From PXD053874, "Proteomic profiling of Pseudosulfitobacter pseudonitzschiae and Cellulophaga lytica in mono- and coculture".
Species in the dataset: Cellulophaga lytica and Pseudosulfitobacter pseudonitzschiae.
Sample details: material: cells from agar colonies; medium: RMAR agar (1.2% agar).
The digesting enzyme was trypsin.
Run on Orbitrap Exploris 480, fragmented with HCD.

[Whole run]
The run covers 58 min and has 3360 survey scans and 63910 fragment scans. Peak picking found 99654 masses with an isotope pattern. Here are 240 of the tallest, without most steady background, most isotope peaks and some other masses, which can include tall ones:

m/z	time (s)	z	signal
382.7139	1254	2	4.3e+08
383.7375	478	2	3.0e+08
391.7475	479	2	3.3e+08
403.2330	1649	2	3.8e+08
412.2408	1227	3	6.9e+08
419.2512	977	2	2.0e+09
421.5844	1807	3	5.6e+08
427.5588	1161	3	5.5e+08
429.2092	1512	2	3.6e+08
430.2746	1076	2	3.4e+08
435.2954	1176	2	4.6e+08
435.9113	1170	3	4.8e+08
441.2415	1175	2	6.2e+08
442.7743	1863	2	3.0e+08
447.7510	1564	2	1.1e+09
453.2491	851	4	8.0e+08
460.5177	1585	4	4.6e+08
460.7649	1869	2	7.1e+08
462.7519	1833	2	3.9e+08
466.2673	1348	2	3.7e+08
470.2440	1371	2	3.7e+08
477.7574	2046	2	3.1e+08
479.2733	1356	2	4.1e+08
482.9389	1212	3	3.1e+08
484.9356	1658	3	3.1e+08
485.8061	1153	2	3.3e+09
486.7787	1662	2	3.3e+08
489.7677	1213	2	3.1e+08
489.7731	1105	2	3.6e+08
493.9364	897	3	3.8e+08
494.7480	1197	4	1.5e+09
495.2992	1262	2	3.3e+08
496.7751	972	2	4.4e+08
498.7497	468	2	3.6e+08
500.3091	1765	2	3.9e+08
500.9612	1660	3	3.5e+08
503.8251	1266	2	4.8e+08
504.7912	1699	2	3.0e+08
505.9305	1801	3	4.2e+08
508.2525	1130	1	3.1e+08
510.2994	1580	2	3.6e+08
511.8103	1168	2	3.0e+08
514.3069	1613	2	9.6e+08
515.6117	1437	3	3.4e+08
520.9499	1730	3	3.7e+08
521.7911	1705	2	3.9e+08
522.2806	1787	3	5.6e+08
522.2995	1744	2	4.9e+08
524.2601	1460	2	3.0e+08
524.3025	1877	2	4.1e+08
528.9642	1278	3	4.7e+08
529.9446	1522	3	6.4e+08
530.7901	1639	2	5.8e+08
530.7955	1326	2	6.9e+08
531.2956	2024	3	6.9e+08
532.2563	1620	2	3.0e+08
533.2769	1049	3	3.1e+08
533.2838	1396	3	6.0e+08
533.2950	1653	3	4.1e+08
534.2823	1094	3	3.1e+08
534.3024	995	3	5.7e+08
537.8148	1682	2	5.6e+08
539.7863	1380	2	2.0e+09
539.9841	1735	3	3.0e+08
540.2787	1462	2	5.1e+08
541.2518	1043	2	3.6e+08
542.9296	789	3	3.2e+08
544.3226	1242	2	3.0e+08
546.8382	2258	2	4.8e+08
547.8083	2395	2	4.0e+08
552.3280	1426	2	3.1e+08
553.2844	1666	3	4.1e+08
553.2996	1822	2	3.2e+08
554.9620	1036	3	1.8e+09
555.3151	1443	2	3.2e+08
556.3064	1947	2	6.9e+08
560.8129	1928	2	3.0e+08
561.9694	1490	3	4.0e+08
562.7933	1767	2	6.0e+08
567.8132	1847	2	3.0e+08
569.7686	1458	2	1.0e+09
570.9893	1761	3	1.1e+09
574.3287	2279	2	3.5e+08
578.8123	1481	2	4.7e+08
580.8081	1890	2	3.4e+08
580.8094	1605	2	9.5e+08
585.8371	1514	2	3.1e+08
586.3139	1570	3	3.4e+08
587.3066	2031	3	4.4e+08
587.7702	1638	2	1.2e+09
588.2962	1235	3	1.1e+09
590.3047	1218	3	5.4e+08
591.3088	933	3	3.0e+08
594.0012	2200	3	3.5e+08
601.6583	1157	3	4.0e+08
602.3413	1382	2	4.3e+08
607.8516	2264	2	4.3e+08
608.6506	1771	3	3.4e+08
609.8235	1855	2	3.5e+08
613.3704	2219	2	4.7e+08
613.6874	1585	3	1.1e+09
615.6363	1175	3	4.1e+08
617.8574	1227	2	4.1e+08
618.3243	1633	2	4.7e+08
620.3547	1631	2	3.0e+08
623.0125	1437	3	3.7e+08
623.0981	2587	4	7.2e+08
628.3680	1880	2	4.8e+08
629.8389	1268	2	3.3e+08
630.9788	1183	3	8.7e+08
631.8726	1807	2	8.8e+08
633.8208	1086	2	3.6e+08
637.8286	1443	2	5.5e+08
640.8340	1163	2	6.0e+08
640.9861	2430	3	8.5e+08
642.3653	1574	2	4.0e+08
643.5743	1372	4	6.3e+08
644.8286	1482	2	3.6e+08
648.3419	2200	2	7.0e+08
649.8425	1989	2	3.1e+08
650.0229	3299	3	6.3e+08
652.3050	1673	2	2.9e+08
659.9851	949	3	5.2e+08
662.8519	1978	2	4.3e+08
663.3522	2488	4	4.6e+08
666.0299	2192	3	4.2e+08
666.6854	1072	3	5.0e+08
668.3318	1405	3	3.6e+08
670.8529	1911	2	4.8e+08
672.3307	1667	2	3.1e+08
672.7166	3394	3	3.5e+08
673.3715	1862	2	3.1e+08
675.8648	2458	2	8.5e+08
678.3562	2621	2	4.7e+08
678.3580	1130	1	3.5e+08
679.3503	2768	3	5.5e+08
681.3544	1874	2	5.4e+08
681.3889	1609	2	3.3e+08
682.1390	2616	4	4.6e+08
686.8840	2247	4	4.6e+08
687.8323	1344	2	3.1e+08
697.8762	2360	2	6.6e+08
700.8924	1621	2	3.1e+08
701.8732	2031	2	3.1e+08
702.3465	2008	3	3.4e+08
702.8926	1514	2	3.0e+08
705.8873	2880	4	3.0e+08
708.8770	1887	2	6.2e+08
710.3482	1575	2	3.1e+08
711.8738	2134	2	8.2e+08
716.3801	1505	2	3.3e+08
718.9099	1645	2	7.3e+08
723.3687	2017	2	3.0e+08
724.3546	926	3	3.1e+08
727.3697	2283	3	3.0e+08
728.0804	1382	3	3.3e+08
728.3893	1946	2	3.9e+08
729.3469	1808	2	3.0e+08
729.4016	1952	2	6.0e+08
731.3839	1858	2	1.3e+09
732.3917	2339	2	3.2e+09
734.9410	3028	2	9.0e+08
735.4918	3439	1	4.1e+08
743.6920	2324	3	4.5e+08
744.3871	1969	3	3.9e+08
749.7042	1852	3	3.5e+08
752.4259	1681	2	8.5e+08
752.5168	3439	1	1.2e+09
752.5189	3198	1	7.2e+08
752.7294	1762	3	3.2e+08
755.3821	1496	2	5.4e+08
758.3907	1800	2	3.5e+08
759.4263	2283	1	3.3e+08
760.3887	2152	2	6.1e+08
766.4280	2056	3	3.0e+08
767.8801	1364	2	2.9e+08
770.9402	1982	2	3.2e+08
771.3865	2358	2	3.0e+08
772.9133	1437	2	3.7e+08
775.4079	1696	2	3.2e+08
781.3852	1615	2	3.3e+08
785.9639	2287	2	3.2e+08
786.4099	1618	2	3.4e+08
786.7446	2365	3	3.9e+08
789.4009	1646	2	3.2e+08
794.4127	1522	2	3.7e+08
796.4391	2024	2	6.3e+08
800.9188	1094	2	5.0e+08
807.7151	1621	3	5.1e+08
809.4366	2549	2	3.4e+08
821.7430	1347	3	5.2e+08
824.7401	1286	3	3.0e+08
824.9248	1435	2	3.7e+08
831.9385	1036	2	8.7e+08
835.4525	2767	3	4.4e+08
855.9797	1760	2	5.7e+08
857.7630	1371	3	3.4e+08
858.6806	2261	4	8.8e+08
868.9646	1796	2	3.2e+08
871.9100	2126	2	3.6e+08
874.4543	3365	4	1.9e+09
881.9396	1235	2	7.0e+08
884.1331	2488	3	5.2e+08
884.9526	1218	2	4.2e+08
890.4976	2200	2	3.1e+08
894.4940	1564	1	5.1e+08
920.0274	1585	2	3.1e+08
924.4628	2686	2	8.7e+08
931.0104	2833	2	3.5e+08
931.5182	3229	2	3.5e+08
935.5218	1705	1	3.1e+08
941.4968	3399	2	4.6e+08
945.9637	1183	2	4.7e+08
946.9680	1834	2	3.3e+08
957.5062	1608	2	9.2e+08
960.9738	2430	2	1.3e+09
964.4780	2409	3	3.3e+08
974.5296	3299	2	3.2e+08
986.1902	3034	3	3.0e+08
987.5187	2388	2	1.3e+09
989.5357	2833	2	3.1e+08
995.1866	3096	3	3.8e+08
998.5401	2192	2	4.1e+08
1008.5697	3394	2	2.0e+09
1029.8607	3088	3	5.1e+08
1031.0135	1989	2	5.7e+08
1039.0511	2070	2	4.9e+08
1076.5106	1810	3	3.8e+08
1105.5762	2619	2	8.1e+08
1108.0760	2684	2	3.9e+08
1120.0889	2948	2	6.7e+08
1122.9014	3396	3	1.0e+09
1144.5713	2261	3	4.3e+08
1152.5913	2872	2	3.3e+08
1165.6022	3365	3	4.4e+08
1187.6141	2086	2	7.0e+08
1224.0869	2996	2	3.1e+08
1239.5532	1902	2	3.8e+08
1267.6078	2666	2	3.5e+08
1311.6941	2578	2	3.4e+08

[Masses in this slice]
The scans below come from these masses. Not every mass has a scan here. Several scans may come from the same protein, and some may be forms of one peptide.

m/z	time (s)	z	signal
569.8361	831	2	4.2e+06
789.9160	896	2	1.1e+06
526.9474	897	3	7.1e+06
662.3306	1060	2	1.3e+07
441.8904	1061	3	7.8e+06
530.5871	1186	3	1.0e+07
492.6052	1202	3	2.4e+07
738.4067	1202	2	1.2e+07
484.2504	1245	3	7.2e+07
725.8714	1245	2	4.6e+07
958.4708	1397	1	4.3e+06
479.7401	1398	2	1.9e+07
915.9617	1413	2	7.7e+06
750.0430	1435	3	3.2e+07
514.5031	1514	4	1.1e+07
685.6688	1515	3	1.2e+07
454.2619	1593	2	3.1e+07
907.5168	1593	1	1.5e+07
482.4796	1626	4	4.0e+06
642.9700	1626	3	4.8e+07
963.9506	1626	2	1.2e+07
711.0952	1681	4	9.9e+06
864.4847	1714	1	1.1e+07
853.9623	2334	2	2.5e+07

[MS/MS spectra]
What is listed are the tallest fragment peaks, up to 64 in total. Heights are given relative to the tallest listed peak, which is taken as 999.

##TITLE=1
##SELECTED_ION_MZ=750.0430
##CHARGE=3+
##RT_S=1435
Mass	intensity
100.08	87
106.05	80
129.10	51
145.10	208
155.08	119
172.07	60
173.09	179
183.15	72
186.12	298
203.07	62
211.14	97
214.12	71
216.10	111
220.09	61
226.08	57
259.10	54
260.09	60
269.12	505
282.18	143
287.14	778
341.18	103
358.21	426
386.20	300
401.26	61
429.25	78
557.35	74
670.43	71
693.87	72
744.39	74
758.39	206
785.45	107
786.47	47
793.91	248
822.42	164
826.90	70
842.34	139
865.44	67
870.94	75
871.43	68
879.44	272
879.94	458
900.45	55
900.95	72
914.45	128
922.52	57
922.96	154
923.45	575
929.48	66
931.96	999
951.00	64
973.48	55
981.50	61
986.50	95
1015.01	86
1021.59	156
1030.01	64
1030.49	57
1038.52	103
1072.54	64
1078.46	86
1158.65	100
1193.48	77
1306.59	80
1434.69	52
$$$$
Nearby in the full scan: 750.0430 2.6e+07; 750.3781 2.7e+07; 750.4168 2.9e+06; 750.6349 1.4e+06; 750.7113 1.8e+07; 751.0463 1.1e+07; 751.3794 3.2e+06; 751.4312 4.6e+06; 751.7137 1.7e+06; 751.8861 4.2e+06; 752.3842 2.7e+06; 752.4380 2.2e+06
Fragment ions: nothing assigned
Assignment: unassigned

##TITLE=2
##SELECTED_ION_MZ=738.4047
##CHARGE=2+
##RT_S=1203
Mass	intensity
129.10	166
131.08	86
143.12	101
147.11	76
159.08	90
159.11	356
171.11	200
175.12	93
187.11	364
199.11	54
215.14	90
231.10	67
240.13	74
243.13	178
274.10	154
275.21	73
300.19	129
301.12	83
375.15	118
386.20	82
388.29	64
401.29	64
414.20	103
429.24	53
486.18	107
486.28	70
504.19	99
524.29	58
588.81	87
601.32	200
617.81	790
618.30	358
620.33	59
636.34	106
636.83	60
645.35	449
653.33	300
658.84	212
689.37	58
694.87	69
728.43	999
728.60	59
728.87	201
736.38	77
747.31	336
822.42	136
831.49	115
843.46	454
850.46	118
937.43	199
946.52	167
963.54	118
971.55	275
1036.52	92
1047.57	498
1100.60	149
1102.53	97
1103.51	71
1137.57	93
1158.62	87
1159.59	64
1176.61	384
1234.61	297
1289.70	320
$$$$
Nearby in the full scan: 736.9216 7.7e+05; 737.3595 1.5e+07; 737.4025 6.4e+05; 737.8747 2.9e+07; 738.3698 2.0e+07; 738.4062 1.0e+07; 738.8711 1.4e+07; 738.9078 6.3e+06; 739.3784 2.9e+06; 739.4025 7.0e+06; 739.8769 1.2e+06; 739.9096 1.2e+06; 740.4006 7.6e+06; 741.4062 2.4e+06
Fragment ions:
m/z 147.11: y1 +K
m/z 275.21: y2 +K
m/z 388.29: y3 +L
m/z 831.49: y7
m/z 946.52: y8 +D
m/z 1047.57: y9 +T
m/z 524.29: y9(2+)
m/z 1176.61: y10 +E
m/z 588.81: y10(2+)
m/z 1289.70: y11 +L
m/z 645.35: y11(2+)
m/z 187.11: b2 +SV
m/z 300.19: b3 +L
m/z 429.24: b4 +E
m/z 129.10: y1-H2O
m/z 1159.59: y10-NH3
m/z 636.34: y11-H2O(2+)
m/z 636.83: y11-NH3(2+)
m/z 159.11: a2
Assignment: SVLETDNVTELKK (prob. 99%)
Probable co-eluting peptide: SADTEKDPTEILR, charge 2, m/z 737.87; its peaks: b2 159.08, y1 175.12, b3 274.10, b4 375.15, y3 401.29, b5 504.19, y6 728.43, b7 747.31, y7 843.46, y8 971.55, y9 1100.60

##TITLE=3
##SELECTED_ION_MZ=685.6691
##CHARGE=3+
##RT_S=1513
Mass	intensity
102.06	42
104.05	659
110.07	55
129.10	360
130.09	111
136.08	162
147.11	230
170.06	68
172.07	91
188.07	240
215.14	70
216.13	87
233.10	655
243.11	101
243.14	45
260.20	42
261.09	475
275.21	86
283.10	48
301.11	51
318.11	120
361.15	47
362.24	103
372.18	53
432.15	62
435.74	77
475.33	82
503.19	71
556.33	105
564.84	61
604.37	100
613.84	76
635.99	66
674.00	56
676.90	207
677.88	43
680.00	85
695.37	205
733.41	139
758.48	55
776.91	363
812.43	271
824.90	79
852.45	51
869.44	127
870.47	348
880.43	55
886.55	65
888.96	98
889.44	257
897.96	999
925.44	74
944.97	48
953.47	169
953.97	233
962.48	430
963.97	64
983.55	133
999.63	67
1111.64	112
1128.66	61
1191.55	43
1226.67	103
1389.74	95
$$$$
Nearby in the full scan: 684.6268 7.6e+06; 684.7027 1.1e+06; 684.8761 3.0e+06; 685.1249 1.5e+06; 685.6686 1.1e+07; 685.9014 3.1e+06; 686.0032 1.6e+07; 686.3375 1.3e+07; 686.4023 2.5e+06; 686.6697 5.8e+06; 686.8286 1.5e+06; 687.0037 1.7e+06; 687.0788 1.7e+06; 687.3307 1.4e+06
Fragment ions:
m/z 147.11: y1 +K
m/z 275.21: y2 +K
m/z 362.24: y3 +S
m/z 475.33: y4 +L
m/z 604.37: y5 +E
m/z 733.41: y6 +E
m/z 870.47: y7 +H
m/z 435.74: y7(2+)
m/z 983.55: y8 +I
m/z 1111.64: y9 +K
m/z 556.33: y9(2+)
m/z 1226.67: y10 +D
m/z 613.84: y10(2+)
m/z 1389.74: y11 +Y
m/z 695.37: y11(2+)
m/z 776.91: y12(2+) +Y
m/z 869.44: y14(2+) +NA
m/z 897.96: y15(2+) +G
m/z 962.48: y16(2+) +E
m/z 261.09: b2 +ME
m/z 318.11: b3 +G
m/z 432.15: b4 +N
m/z 503.19: b5 +A
m/z 129.10: y1-H2O
m/z 130.09: y1-NH3
m/z 852.45: y7-H2O
m/z 888.96: y15-H2O(2+)
m/z 889.44: y15-NH3(2+)
m/z 953.47: y16-H2O(2+)
m/z 953.97: y16-NH3(2+)
m/z 233.10: a2
m/z 680.00: p-NH3(3+)
m/z 172.07: GN internal
m/z 215.14: EL-CO internal
m/z 216.13: SK internal
m/z 243.11: GNA internal
m/z 243.14: EL internal
m/z 283.10: EGN-H2O internal
m/z 301.11: EGN internal
m/z 102.06: imm E
m/z 104.05: imm M
m/z 110.07: imm H
m/z 136.08: imm Y
Assignment: MEGNAYYDKIHEELSKK (prob. 99%)

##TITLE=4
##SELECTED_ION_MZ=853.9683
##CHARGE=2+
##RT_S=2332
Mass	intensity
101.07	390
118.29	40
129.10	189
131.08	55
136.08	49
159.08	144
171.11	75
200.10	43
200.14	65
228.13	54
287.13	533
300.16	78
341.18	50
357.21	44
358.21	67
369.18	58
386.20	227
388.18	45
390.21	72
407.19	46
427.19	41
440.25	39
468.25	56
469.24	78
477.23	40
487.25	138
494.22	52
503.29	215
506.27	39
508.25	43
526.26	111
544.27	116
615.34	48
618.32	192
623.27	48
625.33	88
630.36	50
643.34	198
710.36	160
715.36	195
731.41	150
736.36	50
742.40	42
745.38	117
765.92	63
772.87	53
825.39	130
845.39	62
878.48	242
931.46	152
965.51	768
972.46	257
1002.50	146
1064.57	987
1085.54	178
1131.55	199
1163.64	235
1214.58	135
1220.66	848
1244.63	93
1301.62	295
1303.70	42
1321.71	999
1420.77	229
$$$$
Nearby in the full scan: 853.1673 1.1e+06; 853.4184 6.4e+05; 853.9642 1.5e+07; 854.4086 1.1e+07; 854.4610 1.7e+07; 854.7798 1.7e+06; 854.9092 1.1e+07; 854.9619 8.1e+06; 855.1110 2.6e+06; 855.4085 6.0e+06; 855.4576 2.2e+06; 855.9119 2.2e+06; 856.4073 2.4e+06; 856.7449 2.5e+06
Fragment ions: nothing assigned
Assignment: unassigned
A peptide near this m/z would explain some peaks: YDKSELFDGFFSPR, charge 2, m/z 854.41; its peaks: b3 407.19, b4 494.22, y4 506.27, b5 623.27, y6 710.36, y7 825.39, y8 972.46, y9 1085.54, y10 1214.58, y11 1301.62

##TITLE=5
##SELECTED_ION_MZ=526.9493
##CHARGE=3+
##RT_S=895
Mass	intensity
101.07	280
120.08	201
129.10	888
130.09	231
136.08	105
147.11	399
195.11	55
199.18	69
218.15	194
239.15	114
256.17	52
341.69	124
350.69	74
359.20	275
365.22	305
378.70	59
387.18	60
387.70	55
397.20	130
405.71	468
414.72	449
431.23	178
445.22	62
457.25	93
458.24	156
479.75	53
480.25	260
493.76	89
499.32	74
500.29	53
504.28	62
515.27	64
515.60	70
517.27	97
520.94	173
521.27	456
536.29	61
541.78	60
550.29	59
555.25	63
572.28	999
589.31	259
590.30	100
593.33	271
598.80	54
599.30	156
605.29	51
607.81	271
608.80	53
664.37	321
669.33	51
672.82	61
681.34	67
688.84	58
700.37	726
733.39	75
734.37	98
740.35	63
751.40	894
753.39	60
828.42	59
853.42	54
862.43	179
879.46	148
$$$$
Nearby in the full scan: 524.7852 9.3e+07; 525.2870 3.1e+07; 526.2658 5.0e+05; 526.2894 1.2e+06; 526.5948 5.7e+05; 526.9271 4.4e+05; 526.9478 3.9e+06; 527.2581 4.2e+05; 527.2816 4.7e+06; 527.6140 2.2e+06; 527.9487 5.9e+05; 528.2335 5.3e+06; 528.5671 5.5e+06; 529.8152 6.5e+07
Fragment ions:
m/z 147.11: y1 +K
m/z 218.15: y2 +A
m/z 365.22: y3 +F
m/z 480.25: y4 +D
m/z 593.33: y5 +L
m/z 664.37: y6 +A
m/z 751.40: y7 +S
m/z 879.46: y8 +Q
m/z 504.28: y9(2+) +K
m/z 256.17: b2 +VR
m/z 457.25: b4 +NS
m/z 572.28: b5 +D
m/z 700.37: b6 +K
m/z 350.69: b6(2+)
m/z 414.72: b7(2+) +Q
m/z 458.24: b8(2+) +S
m/z 493.76: b9(2+) +A
m/z 607.81: b11(2+) +LD
m/z 681.34: b12(2+) +F
m/z 129.10: y1-H2O
m/z 130.09: y1-NH3
m/z 733.39: y7-H2O
m/z 734.37: y7-NH3
m/z 862.43: y8-NH3
m/z 431.23: y8-H2O(2+)
m/z 239.15: b2-NH3
m/z 120.08: b2-NH3(2+)
m/z 555.25: b5-NH3
m/z 341.69: b6-H2O(2+)
m/z 405.71: b7-H2O(2+)
m/z 599.30: b11-NH3(2+)
m/z 520.94: p-H2O(3+)
m/z 521.27: p-NH3(3+)
m/z 101.07: imm Q
Assignment: VRNSDKQSALDFAK (prob. 99%)

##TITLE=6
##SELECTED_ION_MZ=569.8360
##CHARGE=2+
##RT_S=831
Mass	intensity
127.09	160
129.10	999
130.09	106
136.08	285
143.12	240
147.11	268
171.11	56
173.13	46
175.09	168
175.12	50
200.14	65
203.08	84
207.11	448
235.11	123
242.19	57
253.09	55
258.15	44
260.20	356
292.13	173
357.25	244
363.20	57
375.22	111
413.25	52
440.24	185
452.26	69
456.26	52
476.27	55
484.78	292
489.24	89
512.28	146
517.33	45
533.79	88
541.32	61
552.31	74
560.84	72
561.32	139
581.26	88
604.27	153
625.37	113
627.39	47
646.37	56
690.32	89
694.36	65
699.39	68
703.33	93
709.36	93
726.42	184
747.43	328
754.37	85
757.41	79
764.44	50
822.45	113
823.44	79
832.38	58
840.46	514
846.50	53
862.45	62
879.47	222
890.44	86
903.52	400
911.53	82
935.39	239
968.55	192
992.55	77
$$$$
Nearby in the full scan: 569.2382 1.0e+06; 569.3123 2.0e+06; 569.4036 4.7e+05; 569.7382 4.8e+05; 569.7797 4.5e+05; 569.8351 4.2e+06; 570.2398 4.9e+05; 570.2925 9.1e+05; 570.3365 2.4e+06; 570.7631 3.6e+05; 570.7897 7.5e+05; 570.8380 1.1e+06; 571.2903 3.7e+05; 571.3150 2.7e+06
Fragment ions:
m/z 147.11: y1 +K
m/z 260.20: y2 +L
m/z 200.14: b2 +KA
m/z 879.47: b8
m/z 440.24: b8(2+)
m/z 992.55: b9 +L
m/z 129.10: y1-H2O
m/z 130.09: y1-NH3
m/z 242.19: y2-H2O
m/z 862.45: b8-NH3
m/z 561.32: p-NH3(2+)
Assignment: KAINHSVELK (prob. 25%)

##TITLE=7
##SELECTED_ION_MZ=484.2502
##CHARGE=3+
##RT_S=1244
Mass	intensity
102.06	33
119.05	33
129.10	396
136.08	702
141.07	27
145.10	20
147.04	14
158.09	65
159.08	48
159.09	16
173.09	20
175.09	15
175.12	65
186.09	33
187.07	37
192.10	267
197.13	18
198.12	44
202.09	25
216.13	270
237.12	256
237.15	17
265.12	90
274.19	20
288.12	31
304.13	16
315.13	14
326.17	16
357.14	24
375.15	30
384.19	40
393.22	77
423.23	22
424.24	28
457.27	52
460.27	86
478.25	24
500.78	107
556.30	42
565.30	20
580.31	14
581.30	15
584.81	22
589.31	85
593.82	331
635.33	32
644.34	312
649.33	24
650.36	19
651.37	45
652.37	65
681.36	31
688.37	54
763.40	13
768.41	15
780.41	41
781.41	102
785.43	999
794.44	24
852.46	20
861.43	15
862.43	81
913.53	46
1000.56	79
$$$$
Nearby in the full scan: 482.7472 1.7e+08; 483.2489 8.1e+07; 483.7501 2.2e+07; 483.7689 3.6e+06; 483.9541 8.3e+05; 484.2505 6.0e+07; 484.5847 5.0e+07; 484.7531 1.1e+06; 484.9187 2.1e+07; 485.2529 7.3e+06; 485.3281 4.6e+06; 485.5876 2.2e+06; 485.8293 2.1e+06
Fragment ions:
m/z 175.12: y1 +R
m/z 274.19: y2 +V
m/z 460.27: y3 +W
m/z 589.31: y4 +E
m/z 688.37: y5 +V
m/z 785.43: y6 +P
m/z 393.22: y6(2+)
m/z 913.53: y7 +K
m/z 457.27: y7(2+)
m/z 1000.56: y8 +S
m/z 500.78: y8(2+)
m/z 565.30: y9(2+) +E
m/z 593.82: y10(2+) +G
m/z 644.34: y11(2+) +T
m/z 265.12: b2 +YT
m/z 862.43: b8
m/z 158.09: y1-NH3
m/z 768.41: y6-NH3
m/z 556.30: y9-H2O(2+)
m/z 584.81: y10-H2O(2+)
m/z 635.33: y11-H2O(2+)
m/z 304.13: b3-H2O
m/z 237.12: a2
m/z 478.25: p-H2O(3+)
m/z 141.07: TG-H2O internal
m/z 159.08: TG internal
m/z 187.07: GE internal
m/z 197.13: PV internal
m/z 198.12: SK-H2O internal
m/z 216.13: SK internal
m/z 288.12: TGE internal
m/z 326.17: PVE internal
m/z 375.15: TGES internal
m/z 102.06: imm E
m/z 136.08: imm Y
m/z 159.09: imm W
Assignment: YTGESKPVEWVR (prob. 99%)

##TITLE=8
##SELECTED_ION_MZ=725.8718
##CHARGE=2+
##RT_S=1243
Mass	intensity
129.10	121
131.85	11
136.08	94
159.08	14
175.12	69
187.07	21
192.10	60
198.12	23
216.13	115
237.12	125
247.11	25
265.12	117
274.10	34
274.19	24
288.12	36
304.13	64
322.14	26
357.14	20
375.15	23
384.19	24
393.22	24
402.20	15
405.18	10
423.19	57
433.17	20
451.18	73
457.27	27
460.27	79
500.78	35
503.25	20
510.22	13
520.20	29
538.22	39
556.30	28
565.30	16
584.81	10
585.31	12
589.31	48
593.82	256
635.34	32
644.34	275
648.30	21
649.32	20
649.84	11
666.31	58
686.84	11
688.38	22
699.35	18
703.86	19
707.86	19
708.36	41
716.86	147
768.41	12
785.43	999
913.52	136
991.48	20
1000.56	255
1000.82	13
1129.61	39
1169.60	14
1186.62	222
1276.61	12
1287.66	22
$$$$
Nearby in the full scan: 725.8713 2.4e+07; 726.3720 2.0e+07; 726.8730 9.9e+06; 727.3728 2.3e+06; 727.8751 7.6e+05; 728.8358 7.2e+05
Same neutral mass as scan 7, in a different charge state and at about the same time. Shared peaks include that scan's y6(2+), y7, y7(2+), y8, y8(2+), y9(2+), y10(2+) and y11(2+).
Fragment ions:
m/z 175.12: y1 +R
m/z 274.19: y2 +V
m/z 460.27: y3 +W
m/z 589.31: y4 +E
m/z 688.38: y5 +V
m/z 785.43: y6 +P
m/z 393.22: y6(2+)
m/z 913.52: y7 +K
m/z 457.27: y7(2+)
m/z 1000.56: y8 +S
m/z 500.78: y8(2+)
m/z 1129.61: y9 +E
m/z 565.30: y9(2+)
m/z 1186.62: y10 +G
m/z 593.82: y10(2+)
m/z 1287.66: y11 +T
m/z 644.34: y11(2+)
m/z 265.12: b2 +YT
m/z 322.14: b3 +G
m/z 451.18: b4 +E
m/z 538.22: b5 +S
m/z 666.31: b6 +K
m/z 991.48: b9 +PVE
m/z 1276.61: b11 +WV
m/z 768.41: y6-NH3
m/z 556.30: y9-H2O(2+)
m/z 1169.60: y10-NH3
m/z 584.81: y10-H2O(2+)
m/z 635.34: y11-H2O(2+)
m/z 247.11: b2-H2O
m/z 304.13: b3-H2O
m/z 433.17: b4-H2O
m/z 520.20: b5-H2O
m/z 648.30: b6-H2O
m/z 237.12: a2
m/z 423.19: a4
m/z 510.22: a5
m/z 716.86: p-H2O(2+)
m/z 159.08: TG internal
m/z 187.07: GE internal
m/z 198.12: SK-H2O internal
m/z 216.13: SK internal
m/z 274.10: GES internal
m/z 288.12: TGE internal
m/z 375.15: TGES internal
m/z 402.20: GESK internal
m/z 136.08: imm Y
m/z 585.31: y10-H2O(2+) M+1
Assignment: YTGESKPVEWVR (prob. 99%)

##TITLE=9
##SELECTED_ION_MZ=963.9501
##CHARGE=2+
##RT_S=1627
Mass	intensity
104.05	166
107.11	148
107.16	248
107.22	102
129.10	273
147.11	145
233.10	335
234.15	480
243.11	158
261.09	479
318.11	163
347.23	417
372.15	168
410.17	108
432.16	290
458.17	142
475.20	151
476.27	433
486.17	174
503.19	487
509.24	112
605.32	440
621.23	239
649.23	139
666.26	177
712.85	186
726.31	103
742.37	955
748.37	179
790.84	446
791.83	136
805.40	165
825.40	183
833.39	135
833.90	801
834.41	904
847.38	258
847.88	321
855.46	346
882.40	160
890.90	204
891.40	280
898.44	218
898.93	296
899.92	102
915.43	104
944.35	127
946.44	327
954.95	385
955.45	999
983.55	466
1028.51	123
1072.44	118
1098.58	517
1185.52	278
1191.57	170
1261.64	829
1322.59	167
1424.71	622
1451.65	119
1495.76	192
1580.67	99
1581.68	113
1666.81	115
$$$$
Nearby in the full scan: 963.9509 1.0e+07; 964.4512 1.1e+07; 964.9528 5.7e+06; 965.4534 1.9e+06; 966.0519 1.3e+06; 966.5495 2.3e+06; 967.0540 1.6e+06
Compared with scan 3, this peptide measures about 128.10 Da lighter. Recurring here: scan 3's b2, b3, b4, b5 and y1. Moved by the same mass: scan 3's y3 to 234.15 (y2 here), y4 to 347.23 (y3 here), y5 to 476.27 (y4 here), y6 to 605.32 (y5 here), y7 to 742.37 (y6 here).
Fragment ions:
m/z 147.11: y1 +K
m/z 234.15: y2 +S
m/z 347.23: y3 +L
m/z 476.27: y4 +E
m/z 605.32: y5 +E
m/z 742.37: y6 +H
m/z 855.46: y7 +I
m/z 983.55: y8 +K
m/z 1098.58: y9 +D
m/z 1261.64: y10 +Y
m/z 1424.71: y11 +Y
m/z 712.85: y11(2+)
m/z 1495.76: y12 +A
m/z 748.37: y12(2+)
m/z 805.40: y13(2+) +N
m/z 1666.81: y14 +G
m/z 833.90: y14(2+)
m/z 898.44: y15(2+) +E
m/z 261.09: b2 +ME
m/z 318.11: b3 +G
m/z 432.16: b4 +N
m/z 503.19: b5 +A
m/z 666.26: b6 +Y
m/z 944.35: b8 +YD
m/z 1072.44: b9 +K
m/z 1185.52: b10 +I
m/z 1322.59: b11 +H
m/z 726.31: b12(2+) +E
m/z 1580.67: b13 +E
m/z 790.84: b13(2+)
m/z 847.38: b14(2+) +L
m/z 890.90: b15(2+) +S
m/z 129.10: y1-H2O
m/z 825.40: y14-NH3(2+)
m/z 486.17: b5-NH3
m/z 649.23: b6-NH3
m/z 233.10: a2
m/z 475.20: a5
m/z 954.95: p-H2O(2+)
m/z 955.45: p-NH3(2+)
m/z 243.11: GNA internal
m/z 372.15: EGNA internal
m/z 509.24: IHEE internal
m/z 104.05: imm M
m/z 834.41: y14(2+) M+1
m/z 847.88: b14(2+) M+1
m/z 891.40: b15(2+) M+1
m/z 1581.68: b13 M+1
Assignment: MEGNAYYDKIHEELSK (prob. 99%)

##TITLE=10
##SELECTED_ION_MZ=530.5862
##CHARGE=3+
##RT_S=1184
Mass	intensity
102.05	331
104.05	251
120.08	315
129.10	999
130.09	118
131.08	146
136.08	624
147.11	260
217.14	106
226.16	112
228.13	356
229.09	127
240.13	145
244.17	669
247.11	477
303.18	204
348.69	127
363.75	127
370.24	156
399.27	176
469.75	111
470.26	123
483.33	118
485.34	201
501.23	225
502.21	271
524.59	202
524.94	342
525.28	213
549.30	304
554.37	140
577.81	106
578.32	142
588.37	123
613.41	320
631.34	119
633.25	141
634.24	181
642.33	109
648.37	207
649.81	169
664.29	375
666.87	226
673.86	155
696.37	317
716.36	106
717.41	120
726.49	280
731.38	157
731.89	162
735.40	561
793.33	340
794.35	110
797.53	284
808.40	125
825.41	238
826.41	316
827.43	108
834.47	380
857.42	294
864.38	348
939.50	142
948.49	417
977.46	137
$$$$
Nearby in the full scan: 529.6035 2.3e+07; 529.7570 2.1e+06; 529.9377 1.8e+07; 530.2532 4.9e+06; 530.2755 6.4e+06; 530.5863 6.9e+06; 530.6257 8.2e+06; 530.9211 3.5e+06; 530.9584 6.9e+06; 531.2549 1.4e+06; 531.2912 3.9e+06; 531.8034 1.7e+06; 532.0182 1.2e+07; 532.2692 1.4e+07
Fragment ions:
m/z 147.11: y1 +K
m/z 857.42: y7
m/z 977.46: b8
m/z 129.10: y1-H2O
m/z 130.09: y1-NH3
m/z 524.59: p-H2O(3+)
m/z 104.05: imm M
m/z 120.08: imm F
m/z 136.08: imm Y
Assignment: TC[+71.0371]NNKTPFMYTAK (prob. 65%); else QYNNMLEGYKNSK isolated at M+1 (prob. 15%)
Probable co-eluting peptide: LNVSVSTVSR, charge 2, m/z 531.31; its peaks: b2 228.13, y5 549.30, y6 648.37, y7 735.40, y8 834.47

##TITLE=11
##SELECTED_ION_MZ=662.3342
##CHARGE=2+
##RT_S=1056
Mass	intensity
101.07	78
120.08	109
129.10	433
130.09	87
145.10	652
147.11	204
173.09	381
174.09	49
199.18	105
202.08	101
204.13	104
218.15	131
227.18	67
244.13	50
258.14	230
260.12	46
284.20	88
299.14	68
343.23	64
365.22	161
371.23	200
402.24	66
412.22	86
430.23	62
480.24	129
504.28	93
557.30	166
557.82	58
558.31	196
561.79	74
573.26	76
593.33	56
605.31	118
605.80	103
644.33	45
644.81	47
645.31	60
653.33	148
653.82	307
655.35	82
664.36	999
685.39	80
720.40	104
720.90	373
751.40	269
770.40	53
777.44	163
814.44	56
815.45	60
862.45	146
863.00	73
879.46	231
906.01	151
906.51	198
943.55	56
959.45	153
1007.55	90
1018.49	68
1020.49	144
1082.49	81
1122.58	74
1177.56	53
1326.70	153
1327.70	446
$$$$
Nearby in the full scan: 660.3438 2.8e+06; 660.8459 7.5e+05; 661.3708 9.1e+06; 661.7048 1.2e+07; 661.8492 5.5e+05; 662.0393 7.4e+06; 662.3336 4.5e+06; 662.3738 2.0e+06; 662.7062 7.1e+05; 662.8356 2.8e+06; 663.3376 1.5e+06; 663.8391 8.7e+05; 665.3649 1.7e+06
Against scan 5, the neutral mass is about 255.17 Da lighter. Recurring here: that scan's y1, y2, y3, y5, y7, y8 and y9(2+). Shifted by that mass: that scan's b4 to 202.08 (b2 here).
Fragment ions:
m/z 147.11: y1 +K
m/z 218.15: y2 +A
m/z 365.22: y3 +F
m/z 593.33: y5 +LD
m/z 751.40: y7 +SA
m/z 879.46: y8 +Q
m/z 1007.55: y9 +K
m/z 504.28: y9(2+)
m/z 1122.58: y10 +D
m/z 561.79: y10(2+)
m/z 605.31: y11(2+) +S
m/z 202.08: b2 +NS
m/z 573.26: b5 +DKQ
m/z 959.45: b9
m/z 129.10: y1-H2O
m/z 130.09: y1-NH3
m/z 653.33: p-H2O(2+)
m/z 653.82: p-NH3(2+)
m/z 101.07: imm Q
m/z 120.08: imm F
Assignment: NSDKQSALDFAK (prob. 99%)
Probable co-eluting peptide: TASGLIIPDTAKEKPQQGK, charge 3, m/z 661.37; its peaks: b2 173.09, y2 204.13, b3 260.12, b5 430.23, y5 557.30, y7 814.44, y12 1326.70

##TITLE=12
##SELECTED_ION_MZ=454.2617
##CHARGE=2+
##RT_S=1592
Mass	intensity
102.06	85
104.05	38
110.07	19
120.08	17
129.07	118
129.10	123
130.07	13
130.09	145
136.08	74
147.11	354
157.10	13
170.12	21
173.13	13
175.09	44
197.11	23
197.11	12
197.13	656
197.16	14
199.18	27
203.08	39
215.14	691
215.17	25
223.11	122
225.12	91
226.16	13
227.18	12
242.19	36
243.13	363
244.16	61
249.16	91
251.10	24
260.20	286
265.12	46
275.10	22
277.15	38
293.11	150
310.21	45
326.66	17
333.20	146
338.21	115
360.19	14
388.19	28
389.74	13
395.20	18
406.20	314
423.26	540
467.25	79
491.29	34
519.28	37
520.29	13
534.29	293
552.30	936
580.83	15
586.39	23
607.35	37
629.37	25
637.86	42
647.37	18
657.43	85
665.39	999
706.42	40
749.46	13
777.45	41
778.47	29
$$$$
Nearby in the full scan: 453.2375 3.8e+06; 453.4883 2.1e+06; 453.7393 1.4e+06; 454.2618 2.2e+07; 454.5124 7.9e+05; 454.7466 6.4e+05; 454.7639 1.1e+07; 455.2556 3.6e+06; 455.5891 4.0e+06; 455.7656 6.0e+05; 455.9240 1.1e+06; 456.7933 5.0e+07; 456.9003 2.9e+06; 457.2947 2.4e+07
Fragment ions:
m/z 147.11: y1 +K
m/z 260.20: y2 +I
m/z 423.26: y3 +Y
m/z 552.30: y4 +E
m/z 665.39: y5 +I
m/z 333.20: y5(2+)
m/z 778.47: y6 +I
m/z 389.74: y6(2+)
m/z 243.13: b2 +EI
m/z 129.10: y1-H2O
m/z 130.09: y1-NH3
m/z 242.19: y2-H2O
m/z 534.29: y4-H2O
m/z 225.12: b2-H2O
m/z 338.21: b3-H2O
m/z 467.25: b4-H2O
m/z 102.06: a1
m/z 215.14: a2
m/z 199.18: II-CO internal
m/z 227.18: II internal
m/z 249.16: YI-CO internal
m/z 265.12: EY-CO internal
m/z 275.10: EY-H2O internal
m/z 277.15: YI internal
m/z 293.11: EY internal
m/z 388.19: IEY-H2O internal
m/z 406.20: IEY internal
m/z 519.28: IIEY internal
m/z 136.08: imm Y
Assignment: EIIEYIK (prob. 99%)

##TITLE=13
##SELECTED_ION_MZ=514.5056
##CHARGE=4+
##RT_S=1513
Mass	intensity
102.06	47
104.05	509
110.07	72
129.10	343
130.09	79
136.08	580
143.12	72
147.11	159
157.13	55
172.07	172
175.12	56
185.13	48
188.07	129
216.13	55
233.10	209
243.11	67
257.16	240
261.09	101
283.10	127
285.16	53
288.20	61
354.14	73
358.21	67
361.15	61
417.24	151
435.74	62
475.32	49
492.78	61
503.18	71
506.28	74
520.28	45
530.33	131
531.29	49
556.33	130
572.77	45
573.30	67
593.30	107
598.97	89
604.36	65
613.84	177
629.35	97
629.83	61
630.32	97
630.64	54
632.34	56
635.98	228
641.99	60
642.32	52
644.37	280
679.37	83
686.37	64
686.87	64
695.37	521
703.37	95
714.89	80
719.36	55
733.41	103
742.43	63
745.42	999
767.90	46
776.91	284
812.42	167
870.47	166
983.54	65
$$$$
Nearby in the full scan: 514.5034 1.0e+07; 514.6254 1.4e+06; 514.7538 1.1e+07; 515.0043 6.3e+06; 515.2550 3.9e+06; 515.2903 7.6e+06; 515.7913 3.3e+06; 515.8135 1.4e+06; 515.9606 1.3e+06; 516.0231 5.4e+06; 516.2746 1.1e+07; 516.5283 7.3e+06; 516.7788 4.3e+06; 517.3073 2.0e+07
Same neutral mass as scan 3, at another charge and at about the same time. Recurring here: scan 3's y6, y7, y7(2+), y8, y9(2+), y10(2+), y11(2+) and y12(2+).
Fragment ions:
m/z 147.11: y1 +K
m/z 475.32: y4 +LSK
m/z 604.36: y5 +E
m/z 733.41: y6 +E
m/z 870.47: y7 +H
m/z 435.74: y7(2+)
m/z 983.54: y8 +I
m/z 556.33: y9(2+) +K
m/z 613.84: y10(2+) +D
m/z 695.37: y11(2+) +Y
m/z 776.91: y12(2+) +Y
m/z 812.42: y13(2+) +A
m/z 598.97: y15(3+) +GN
m/z 641.99: y16(3+) +E
m/z 261.09: b2 +ME
m/z 129.10: y1-H2O
m/z 130.09: y1-NH3
m/z 358.21: y6-H2O(2+)
m/z 686.37: y11-H2O(2+)
m/z 767.90: y12-H2O(2+)
m/z 233.10: a2
m/z 172.07: GN internal
m/z 216.13: SK internal
m/z 243.11: GNA internal
m/z 520.28: YDKI internal
m/z 102.06: imm E
m/z 104.05: imm M
m/z 110.07: imm H
m/z 136.08: imm Y
m/z 686.87: y11-H2O(2+) M+1
Assignment: MEGNAYYDKIHEELSKK (prob. 99%)

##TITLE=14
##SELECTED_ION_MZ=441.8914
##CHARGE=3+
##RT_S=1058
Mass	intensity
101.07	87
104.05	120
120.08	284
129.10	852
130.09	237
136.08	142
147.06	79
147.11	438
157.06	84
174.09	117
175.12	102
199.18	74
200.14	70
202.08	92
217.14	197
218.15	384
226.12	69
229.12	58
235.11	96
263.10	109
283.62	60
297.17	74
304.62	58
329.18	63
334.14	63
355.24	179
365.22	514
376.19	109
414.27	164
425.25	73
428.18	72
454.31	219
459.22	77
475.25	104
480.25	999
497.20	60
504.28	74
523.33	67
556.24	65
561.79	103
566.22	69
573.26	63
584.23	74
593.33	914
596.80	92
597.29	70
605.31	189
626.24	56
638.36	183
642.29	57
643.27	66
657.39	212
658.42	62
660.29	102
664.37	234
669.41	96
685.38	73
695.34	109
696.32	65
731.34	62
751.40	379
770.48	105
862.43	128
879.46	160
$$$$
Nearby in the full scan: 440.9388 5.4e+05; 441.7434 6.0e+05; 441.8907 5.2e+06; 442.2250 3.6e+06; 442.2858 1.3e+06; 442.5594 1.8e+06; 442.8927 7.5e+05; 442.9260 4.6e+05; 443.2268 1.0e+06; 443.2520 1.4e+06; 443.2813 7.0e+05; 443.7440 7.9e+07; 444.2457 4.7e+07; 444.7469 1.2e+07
Same neutral mass as scan 11, at another charge and at about the same time. The peaks in common include scan 11's y2, y3, y5, y7, y8, y9(2+), y10(2+) and y11(2+).
Fragment ions:
m/z 147.11: y1 +K
m/z 218.15: y2 +A
m/z 365.22: y3 +F
m/z 480.25: y4 +D
m/z 593.33: y5 +L
m/z 297.17: y5(2+)
m/z 664.37: y6 +A
m/z 751.40: y7 +S
m/z 879.46: y8 +Q
m/z 504.28: y9(2+) +K
m/z 561.79: y10(2+) +D
m/z 605.31: y11(2+) +S
m/z 202.08: b2 +NS
m/z 573.26: b5 +DKQ
m/z 660.29: b6 +S
m/z 731.34: b7 +A
m/z 129.10: y1-H2O
m/z 130.09: y1-NH3
m/z 200.14: y2-H2O
m/z 862.43: y8-NH3
m/z 596.80: y11-NH3(2+)
m/z 428.18: b4-NH3
m/z 642.29: b6-H2O
m/z 643.27: b6-NH3
m/z 174.09: a2
m/z 235.11: DF-CO internal
m/z 263.10: DF internal
m/z 334.14: DFA internal
m/z 376.19: LDF internal
m/z 459.22: SDKQ internal
m/z 101.07: imm Q
m/z 120.08: imm F
Assignment: NSDKQSALDFAK (prob. 99%)

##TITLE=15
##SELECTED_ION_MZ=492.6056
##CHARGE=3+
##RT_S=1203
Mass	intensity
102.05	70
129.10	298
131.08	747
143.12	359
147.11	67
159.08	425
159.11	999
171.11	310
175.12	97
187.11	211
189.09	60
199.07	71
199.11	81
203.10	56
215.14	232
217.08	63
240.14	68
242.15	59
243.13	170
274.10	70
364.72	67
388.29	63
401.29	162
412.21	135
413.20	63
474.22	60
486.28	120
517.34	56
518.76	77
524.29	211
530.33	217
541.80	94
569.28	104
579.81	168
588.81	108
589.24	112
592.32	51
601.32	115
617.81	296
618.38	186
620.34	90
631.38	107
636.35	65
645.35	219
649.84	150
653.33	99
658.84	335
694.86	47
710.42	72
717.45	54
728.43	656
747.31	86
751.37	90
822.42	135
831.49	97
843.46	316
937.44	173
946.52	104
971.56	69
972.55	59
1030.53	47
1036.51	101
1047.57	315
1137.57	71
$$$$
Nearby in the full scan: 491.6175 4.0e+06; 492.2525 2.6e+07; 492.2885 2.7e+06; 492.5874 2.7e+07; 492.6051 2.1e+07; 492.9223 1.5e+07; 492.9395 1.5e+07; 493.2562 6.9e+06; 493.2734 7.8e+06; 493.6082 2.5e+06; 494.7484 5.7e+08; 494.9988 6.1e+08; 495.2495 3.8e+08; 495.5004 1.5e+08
The same neutral mass as scan 2, at another charge and at about the same time. Shared peaks include that scan's y1, y3, y7, y8, y9, y9(2+), y10(2+) and y11(2+).
Fragment ions:
m/z 147.11: y1 +K
m/z 388.29: y3 +LK
m/z 517.34: y4 +E
m/z 618.38: y5 +T
m/z 717.45: y6 +V
m/z 831.49: y7 +N
m/z 946.52: y8 +D
m/z 1047.57: y9 +T
m/z 524.29: y9(2+)
m/z 588.81: y10(2+) +E
m/z 645.35: y11(2+) +L
m/z 187.11: b2 +SV
m/z 129.10: y1-H2O
m/z 1030.53: y9-NH3
m/z 579.81: y10-H2O(2+)
m/z 636.35: y11-H2O(2+)
m/z 159.11: a2
m/z 102.05: imm E
Assignment: SVLETDNVTELKK (prob. 99%)
Probable co-eluting peptide: SADTEKDPTEILR, charge 3, m/z 492.25; its peaks: b2 159.08, y1 175.12, b3 274.10, y3 401.29, y4 530.33, y5 631.38, y6 728.43, b7 747.31, y7 843.46, y8 971.56

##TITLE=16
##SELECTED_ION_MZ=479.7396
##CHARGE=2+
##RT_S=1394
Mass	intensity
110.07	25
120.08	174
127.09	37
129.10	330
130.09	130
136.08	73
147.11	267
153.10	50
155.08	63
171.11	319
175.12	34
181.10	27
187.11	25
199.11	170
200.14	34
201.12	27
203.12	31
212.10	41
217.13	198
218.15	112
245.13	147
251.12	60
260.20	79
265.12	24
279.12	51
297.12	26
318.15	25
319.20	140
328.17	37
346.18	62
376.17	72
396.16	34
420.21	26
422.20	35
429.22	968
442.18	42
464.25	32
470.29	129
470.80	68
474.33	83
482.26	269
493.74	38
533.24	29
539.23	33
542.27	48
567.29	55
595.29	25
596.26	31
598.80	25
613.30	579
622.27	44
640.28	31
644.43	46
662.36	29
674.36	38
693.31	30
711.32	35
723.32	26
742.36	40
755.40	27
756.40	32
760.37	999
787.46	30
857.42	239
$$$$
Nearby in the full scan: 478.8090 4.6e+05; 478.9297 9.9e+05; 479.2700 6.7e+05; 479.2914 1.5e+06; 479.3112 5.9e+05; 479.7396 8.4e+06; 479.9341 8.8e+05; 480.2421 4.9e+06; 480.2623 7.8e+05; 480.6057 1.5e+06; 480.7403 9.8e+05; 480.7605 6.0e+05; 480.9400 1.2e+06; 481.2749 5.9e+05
Fragment ions:
m/z 147.11: y1 +K
m/z 218.15: y2 +A
m/z 319.20: y3 +T
m/z 482.26: y4 +Y
m/z 613.30: y5 +M
m/z 760.37: y6 +F
m/z 857.42: y7 +P
m/z 429.22: y7(2+)
m/z 199.11: b2 +TP
m/z 346.18: b3 +F
m/z 640.28: b5 +MY
m/z 129.10: y1-H2O
m/z 130.09: y1-NH3
m/z 200.14: y2-H2O
m/z 201.12: y2-NH3
m/z 464.25: y4-H2O
m/z 595.29: y5-H2O
m/z 742.36: y6-H2O
m/z 420.21: y7-H2O(2+)
m/z 181.10: b2-H2O
m/z 328.17: b3-H2O
m/z 622.27: b5-H2O
m/z 723.32: b6-H2O
m/z 171.11: a2
m/z 217.13: PF-CO internal
m/z 245.13: PF internal
m/z 251.12: FM-CO internal
m/z 265.12: YT internal
m/z 279.12: FM internal
m/z 376.17: PFM internal
m/z 396.16: MYT internal
m/z 442.18: FMY internal
m/z 539.23: PFMY internal
m/z 711.32: PFMYTA internal
m/z 120.08: imm F
m/z 136.08: imm Y
Assignment: TPFMYTAK (prob. 99%)

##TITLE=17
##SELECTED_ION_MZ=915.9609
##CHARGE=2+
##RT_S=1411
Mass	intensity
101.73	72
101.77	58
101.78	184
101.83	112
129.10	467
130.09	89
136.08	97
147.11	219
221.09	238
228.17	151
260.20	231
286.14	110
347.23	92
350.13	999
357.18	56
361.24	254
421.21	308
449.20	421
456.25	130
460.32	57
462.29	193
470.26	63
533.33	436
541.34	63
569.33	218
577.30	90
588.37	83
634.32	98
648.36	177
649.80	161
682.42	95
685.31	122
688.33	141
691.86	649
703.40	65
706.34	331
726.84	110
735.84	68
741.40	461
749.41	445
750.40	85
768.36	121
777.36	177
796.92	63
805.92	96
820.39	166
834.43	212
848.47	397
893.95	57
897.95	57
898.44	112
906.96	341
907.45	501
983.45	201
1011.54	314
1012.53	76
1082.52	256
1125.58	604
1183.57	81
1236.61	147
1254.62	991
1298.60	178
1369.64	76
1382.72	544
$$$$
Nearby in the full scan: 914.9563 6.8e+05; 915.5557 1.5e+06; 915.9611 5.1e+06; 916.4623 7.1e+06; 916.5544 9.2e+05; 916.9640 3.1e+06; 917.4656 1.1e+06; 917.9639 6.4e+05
Fragment ions:
m/z 147.11: y1 +K
m/z 260.20: y2 +L
m/z 361.24: y3 +T
m/z 460.32: y4 +V
m/z 569.33: b6
m/z 129.10: y1-H2O
m/z 130.09: y1-NH3
m/z 541.34: a6
m/z 906.96: p-H2O(2+)
m/z 907.45: p-NH3(2+)
m/z 136.08: imm Y
Assignment: VIGLDAMTDYYEVTLK (prob. 60%)

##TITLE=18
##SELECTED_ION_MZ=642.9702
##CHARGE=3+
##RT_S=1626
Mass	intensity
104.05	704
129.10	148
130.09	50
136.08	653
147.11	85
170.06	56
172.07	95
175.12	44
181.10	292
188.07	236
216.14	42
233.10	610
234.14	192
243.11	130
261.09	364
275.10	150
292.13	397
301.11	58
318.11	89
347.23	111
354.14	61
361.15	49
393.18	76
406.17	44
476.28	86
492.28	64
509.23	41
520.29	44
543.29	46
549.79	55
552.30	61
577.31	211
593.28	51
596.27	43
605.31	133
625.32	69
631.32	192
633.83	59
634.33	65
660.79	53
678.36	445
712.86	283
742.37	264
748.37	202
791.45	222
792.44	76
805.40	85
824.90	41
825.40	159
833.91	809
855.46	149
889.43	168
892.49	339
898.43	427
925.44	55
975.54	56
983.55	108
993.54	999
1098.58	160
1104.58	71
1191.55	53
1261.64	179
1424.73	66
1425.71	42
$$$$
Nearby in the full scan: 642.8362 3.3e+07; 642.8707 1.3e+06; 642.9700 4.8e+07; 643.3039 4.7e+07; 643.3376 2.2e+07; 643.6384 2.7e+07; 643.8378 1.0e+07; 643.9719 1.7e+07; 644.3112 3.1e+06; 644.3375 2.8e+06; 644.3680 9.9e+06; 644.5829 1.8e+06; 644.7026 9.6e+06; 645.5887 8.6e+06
The same neutral mass as scan 9, at another charge and at about the same time. The peaks in common include scan 9's y8, y9, y10, y11(2+), y12(2+), y13(2+), y14(2+) and y15(2+).
Fragment ions:
m/z 147.11: y1 +K
m/z 234.14: y2 +S
m/z 347.23: y3 +L
m/z 605.31: y5 +EE
m/z 742.37: y6 +H
m/z 855.46: y7 +I
m/z 983.55: y8 +K
m/z 492.28: y8(2+)
m/z 1098.58: y9 +D
m/z 549.79: y9(2+)
m/z 1261.64: y10 +Y
m/z 631.32: y10(2+)
m/z 712.86: y11(2+) +Y
m/z 748.37: y12(2+) +A
m/z 805.40: y13(2+) +N
m/z 833.91: y14(2+) +G
m/z 898.43: y15(2+) +E
m/z 261.09: b2 +ME
m/z 318.11: b3 +G
m/z 129.10: y1-H2O
m/z 130.09: y1-NH3
m/z 216.14: y2-H2O
m/z 824.90: y14-H2O(2+)
m/z 825.40: y14-NH3(2+)
m/z 889.43: y15-H2O(2+)
m/z 233.10: a2
m/z 172.07: GN internal
m/z 243.11: GNA internal
m/z 301.11: EGN internal
m/z 406.17: GNAY internal
m/z 509.23: IHEE internal
m/z 104.05: imm M
m/z 136.08: imm Y
Assignment: MEGNAYYDKIHEELSK (prob. 99%)

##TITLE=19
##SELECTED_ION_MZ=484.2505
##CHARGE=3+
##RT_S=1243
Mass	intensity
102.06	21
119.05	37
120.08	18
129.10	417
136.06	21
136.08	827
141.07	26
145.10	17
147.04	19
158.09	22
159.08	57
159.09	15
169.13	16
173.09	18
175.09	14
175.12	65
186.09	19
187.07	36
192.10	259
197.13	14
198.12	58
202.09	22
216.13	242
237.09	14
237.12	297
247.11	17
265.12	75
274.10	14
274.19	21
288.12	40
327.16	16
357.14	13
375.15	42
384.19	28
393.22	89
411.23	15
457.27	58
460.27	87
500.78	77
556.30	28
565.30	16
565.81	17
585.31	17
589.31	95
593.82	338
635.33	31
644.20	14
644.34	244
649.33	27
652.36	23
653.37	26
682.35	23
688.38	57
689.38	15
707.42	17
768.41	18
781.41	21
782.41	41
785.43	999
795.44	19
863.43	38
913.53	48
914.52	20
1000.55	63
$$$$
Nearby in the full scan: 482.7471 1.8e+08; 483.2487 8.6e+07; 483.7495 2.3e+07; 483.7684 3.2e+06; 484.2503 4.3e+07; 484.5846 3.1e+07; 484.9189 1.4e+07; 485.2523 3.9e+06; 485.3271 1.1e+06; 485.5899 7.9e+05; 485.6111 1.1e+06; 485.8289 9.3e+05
The same neutral mass as scan 8, at another charge and at about the same time. Recurring here: scan 8's y6(2+), y7, y7(2+), y8, y8(2+), y9(2+), y10(2+) and y11(2+).
Fragment ions:
m/z 175.12: y1 +R
m/z 274.19: y2 +V
m/z 460.27: y3 +W
m/z 589.31: y4 +E
m/z 688.38: y5 +V
m/z 785.43: y6 +P
m/z 393.22: y6(2+)
m/z 913.53: y7 +K
m/z 457.27: y7(2+)
m/z 1000.55: y8 +S
m/z 500.78: y8(2+)
m/z 565.30: y9(2+) +E
m/z 593.82: y10(2+) +G
m/z 644.34: y11(2+) +T
m/z 265.12: b2 +YT
m/z 158.09: y1-NH3
m/z 768.41: y6-NH3
m/z 556.30: y9-H2O(2+)
m/z 585.31: y10-NH3(2+)
m/z 635.33: y11-H2O(2+)
m/z 247.11: b2-H2O
m/z 237.12: a2
m/z 141.07: TG-H2O internal
m/z 159.08: TG internal
m/z 169.13: PV-CO internal
m/z 187.07: GE internal
m/z 197.13: PV internal
m/z 198.12: SK-H2O internal
m/z 216.13: SK internal
m/z 274.10: GES internal
m/z 288.12: TGE internal
m/z 375.15: TGES internal
m/z 102.06: imm E
m/z 136.08: imm Y
m/z 159.09: imm W
m/z 565.81: y9(2+) M+1
Assignment: YTGESKPVEWVR (prob. 99%)

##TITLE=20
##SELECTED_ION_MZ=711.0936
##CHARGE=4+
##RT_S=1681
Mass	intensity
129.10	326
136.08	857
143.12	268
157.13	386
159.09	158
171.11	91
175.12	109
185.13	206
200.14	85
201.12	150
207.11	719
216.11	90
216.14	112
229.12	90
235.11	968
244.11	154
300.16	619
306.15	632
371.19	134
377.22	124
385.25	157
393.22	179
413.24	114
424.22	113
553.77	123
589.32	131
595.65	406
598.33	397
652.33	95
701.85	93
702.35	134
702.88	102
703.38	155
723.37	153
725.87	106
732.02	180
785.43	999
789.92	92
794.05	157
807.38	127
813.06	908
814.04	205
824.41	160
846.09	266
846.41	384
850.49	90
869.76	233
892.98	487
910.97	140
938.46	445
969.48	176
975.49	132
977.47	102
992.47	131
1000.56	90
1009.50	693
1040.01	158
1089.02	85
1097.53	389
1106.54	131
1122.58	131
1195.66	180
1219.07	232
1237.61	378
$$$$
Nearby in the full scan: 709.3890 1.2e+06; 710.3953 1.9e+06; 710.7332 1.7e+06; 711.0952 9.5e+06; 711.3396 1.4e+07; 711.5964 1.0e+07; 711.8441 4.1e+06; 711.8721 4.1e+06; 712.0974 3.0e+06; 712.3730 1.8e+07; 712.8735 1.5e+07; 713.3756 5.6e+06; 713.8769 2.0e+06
Relative to scan 19, the neutral mass is about 1390.62 Da heavier. The peaks in common include that scan's y1, y4, y6, y6(2+) and y8.
Fragment ions:
m/z 175.12: y1 +R
m/z 589.32: y4 +EWV
m/z 785.43: y6 +PV
m/z 393.22: y6(2+)
m/z 1000.56: y8 +SK
m/z 725.87: y12(2+)
m/z 789.92: y13(2+) +K
m/z 910.97: y15(2+) +NQ
m/z 975.49: y16(2+) +E
m/z 1040.01: y17(2+) +E
m/z 1097.53: y18(2+) +D
m/z 732.02: y18(3+)
m/z 794.05: y19(3+) +W
m/z 1219.07: y20(2+) +G
m/z 813.06: y20(3+)
m/z 869.76: y22(3+) +AV
m/z 235.11: b2 +YA
m/z 306.15: b3 +A
m/z 1089.02: y18-NH3(2+)
m/z 207.11: a2
m/z 143.12: AV-CO internal
m/z 171.11: AV internal
m/z 201.12: VE-CO internal
m/z 216.11: GW-CO internal
m/z 216.14: SK internal
m/z 229.12: VE internal
m/z 244.11: GW internal
m/z 136.08: imm Y
m/z 159.09: imm W
Assignment: YAAVGWDEENQKYTGESKPVEWVR (prob. 99%)

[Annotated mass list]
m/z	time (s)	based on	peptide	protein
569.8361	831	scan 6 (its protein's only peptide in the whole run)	KAINHSVELK (only a guess)	Isoquinoline 1-oxidoreductase (F0RBY6), if the peptide is right (rests on one peptide)
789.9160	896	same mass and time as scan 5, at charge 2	VRNSDKQSALDFAK	Uncharacterized protein (F0RER4)
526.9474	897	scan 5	VRNSDKQSALDFAK	Uncharacterized protein (F0RER4)
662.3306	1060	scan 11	NSDKQSALDFAK	Uncharacterized protein (F0RER4)
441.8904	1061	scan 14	NSDKQSALDFAK	Uncharacterized protein (F0RER4)
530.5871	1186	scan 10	TC[+71.0371]NNKTPFMYTAK (uncertain)	Uncharacterized protein (F0RER4), if the peptide is right
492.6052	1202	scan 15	SVLETDNVTELKK	Uncharacterized protein (F0RER4)
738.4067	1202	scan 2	SVLETDNVTELKK	Uncharacterized protein (F0RER4)
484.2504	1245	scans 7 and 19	YTGESKPVEWVR	Cytochrome c class I (F0RCI2)
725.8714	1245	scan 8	YTGESKPVEWVR	Cytochrome c class I (F0RCI2)
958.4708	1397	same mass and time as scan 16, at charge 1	TPFMYTAK	Uncharacterized protein (F0RER4)
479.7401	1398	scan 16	TPFMYTAK	Uncharacterized protein (F0RER4)
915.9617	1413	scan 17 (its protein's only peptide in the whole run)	VIGLDAMTDYYEVTLK (uncertain)	NAD-dependent epimerase/dehydratase domain-containing protein (A0A073J2J3), if the peptide is right (rests on one peptide)
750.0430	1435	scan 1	not assigned	-
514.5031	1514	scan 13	MEGNAYYDKIHEELSKK	Cytochrome c class I (F0RCI2)
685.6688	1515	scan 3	MEGNAYYDKIHEELSKK	Cytochrome c class I (F0RCI2)
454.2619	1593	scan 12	EIIEYIK	Uncharacterized protein (F0RER4)
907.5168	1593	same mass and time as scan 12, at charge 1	EIIEYIK	Uncharacterized protein (F0RER4)
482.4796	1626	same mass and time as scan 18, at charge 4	MEGNAYYDKIHEELSK	Cytochrome c class I (F0RCI2)
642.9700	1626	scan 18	MEGNAYYDKIHEELSK	Cytochrome c class I (F0RCI2)
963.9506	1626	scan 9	MEGNAYYDKIHEELSK	Cytochrome c class I (F0RCI2)
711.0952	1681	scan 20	YAAVGWDEENQKYTGESKPVEWVR	Cytochrome c class I (F0RCI2)
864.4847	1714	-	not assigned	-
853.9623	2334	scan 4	not assigned	-

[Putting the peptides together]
- Scans 2, 5, 11, 12, 14, 15 and 16: 5 peptides of Uncharacterized protein (Celly_1040, F0RER4). These scans cover residues 27-39, 90-97, 116-129 and 135-141 of its 145 residues. Scan 10 may belong here too.
- Scans 3, 7, 8, 9, 13, 18, 19 and 20: 4 peptides of Cytochrome c class I (Celly_1856, F0RCI2). These scans cover residues 324-347 and 405-421 of its 442 residues.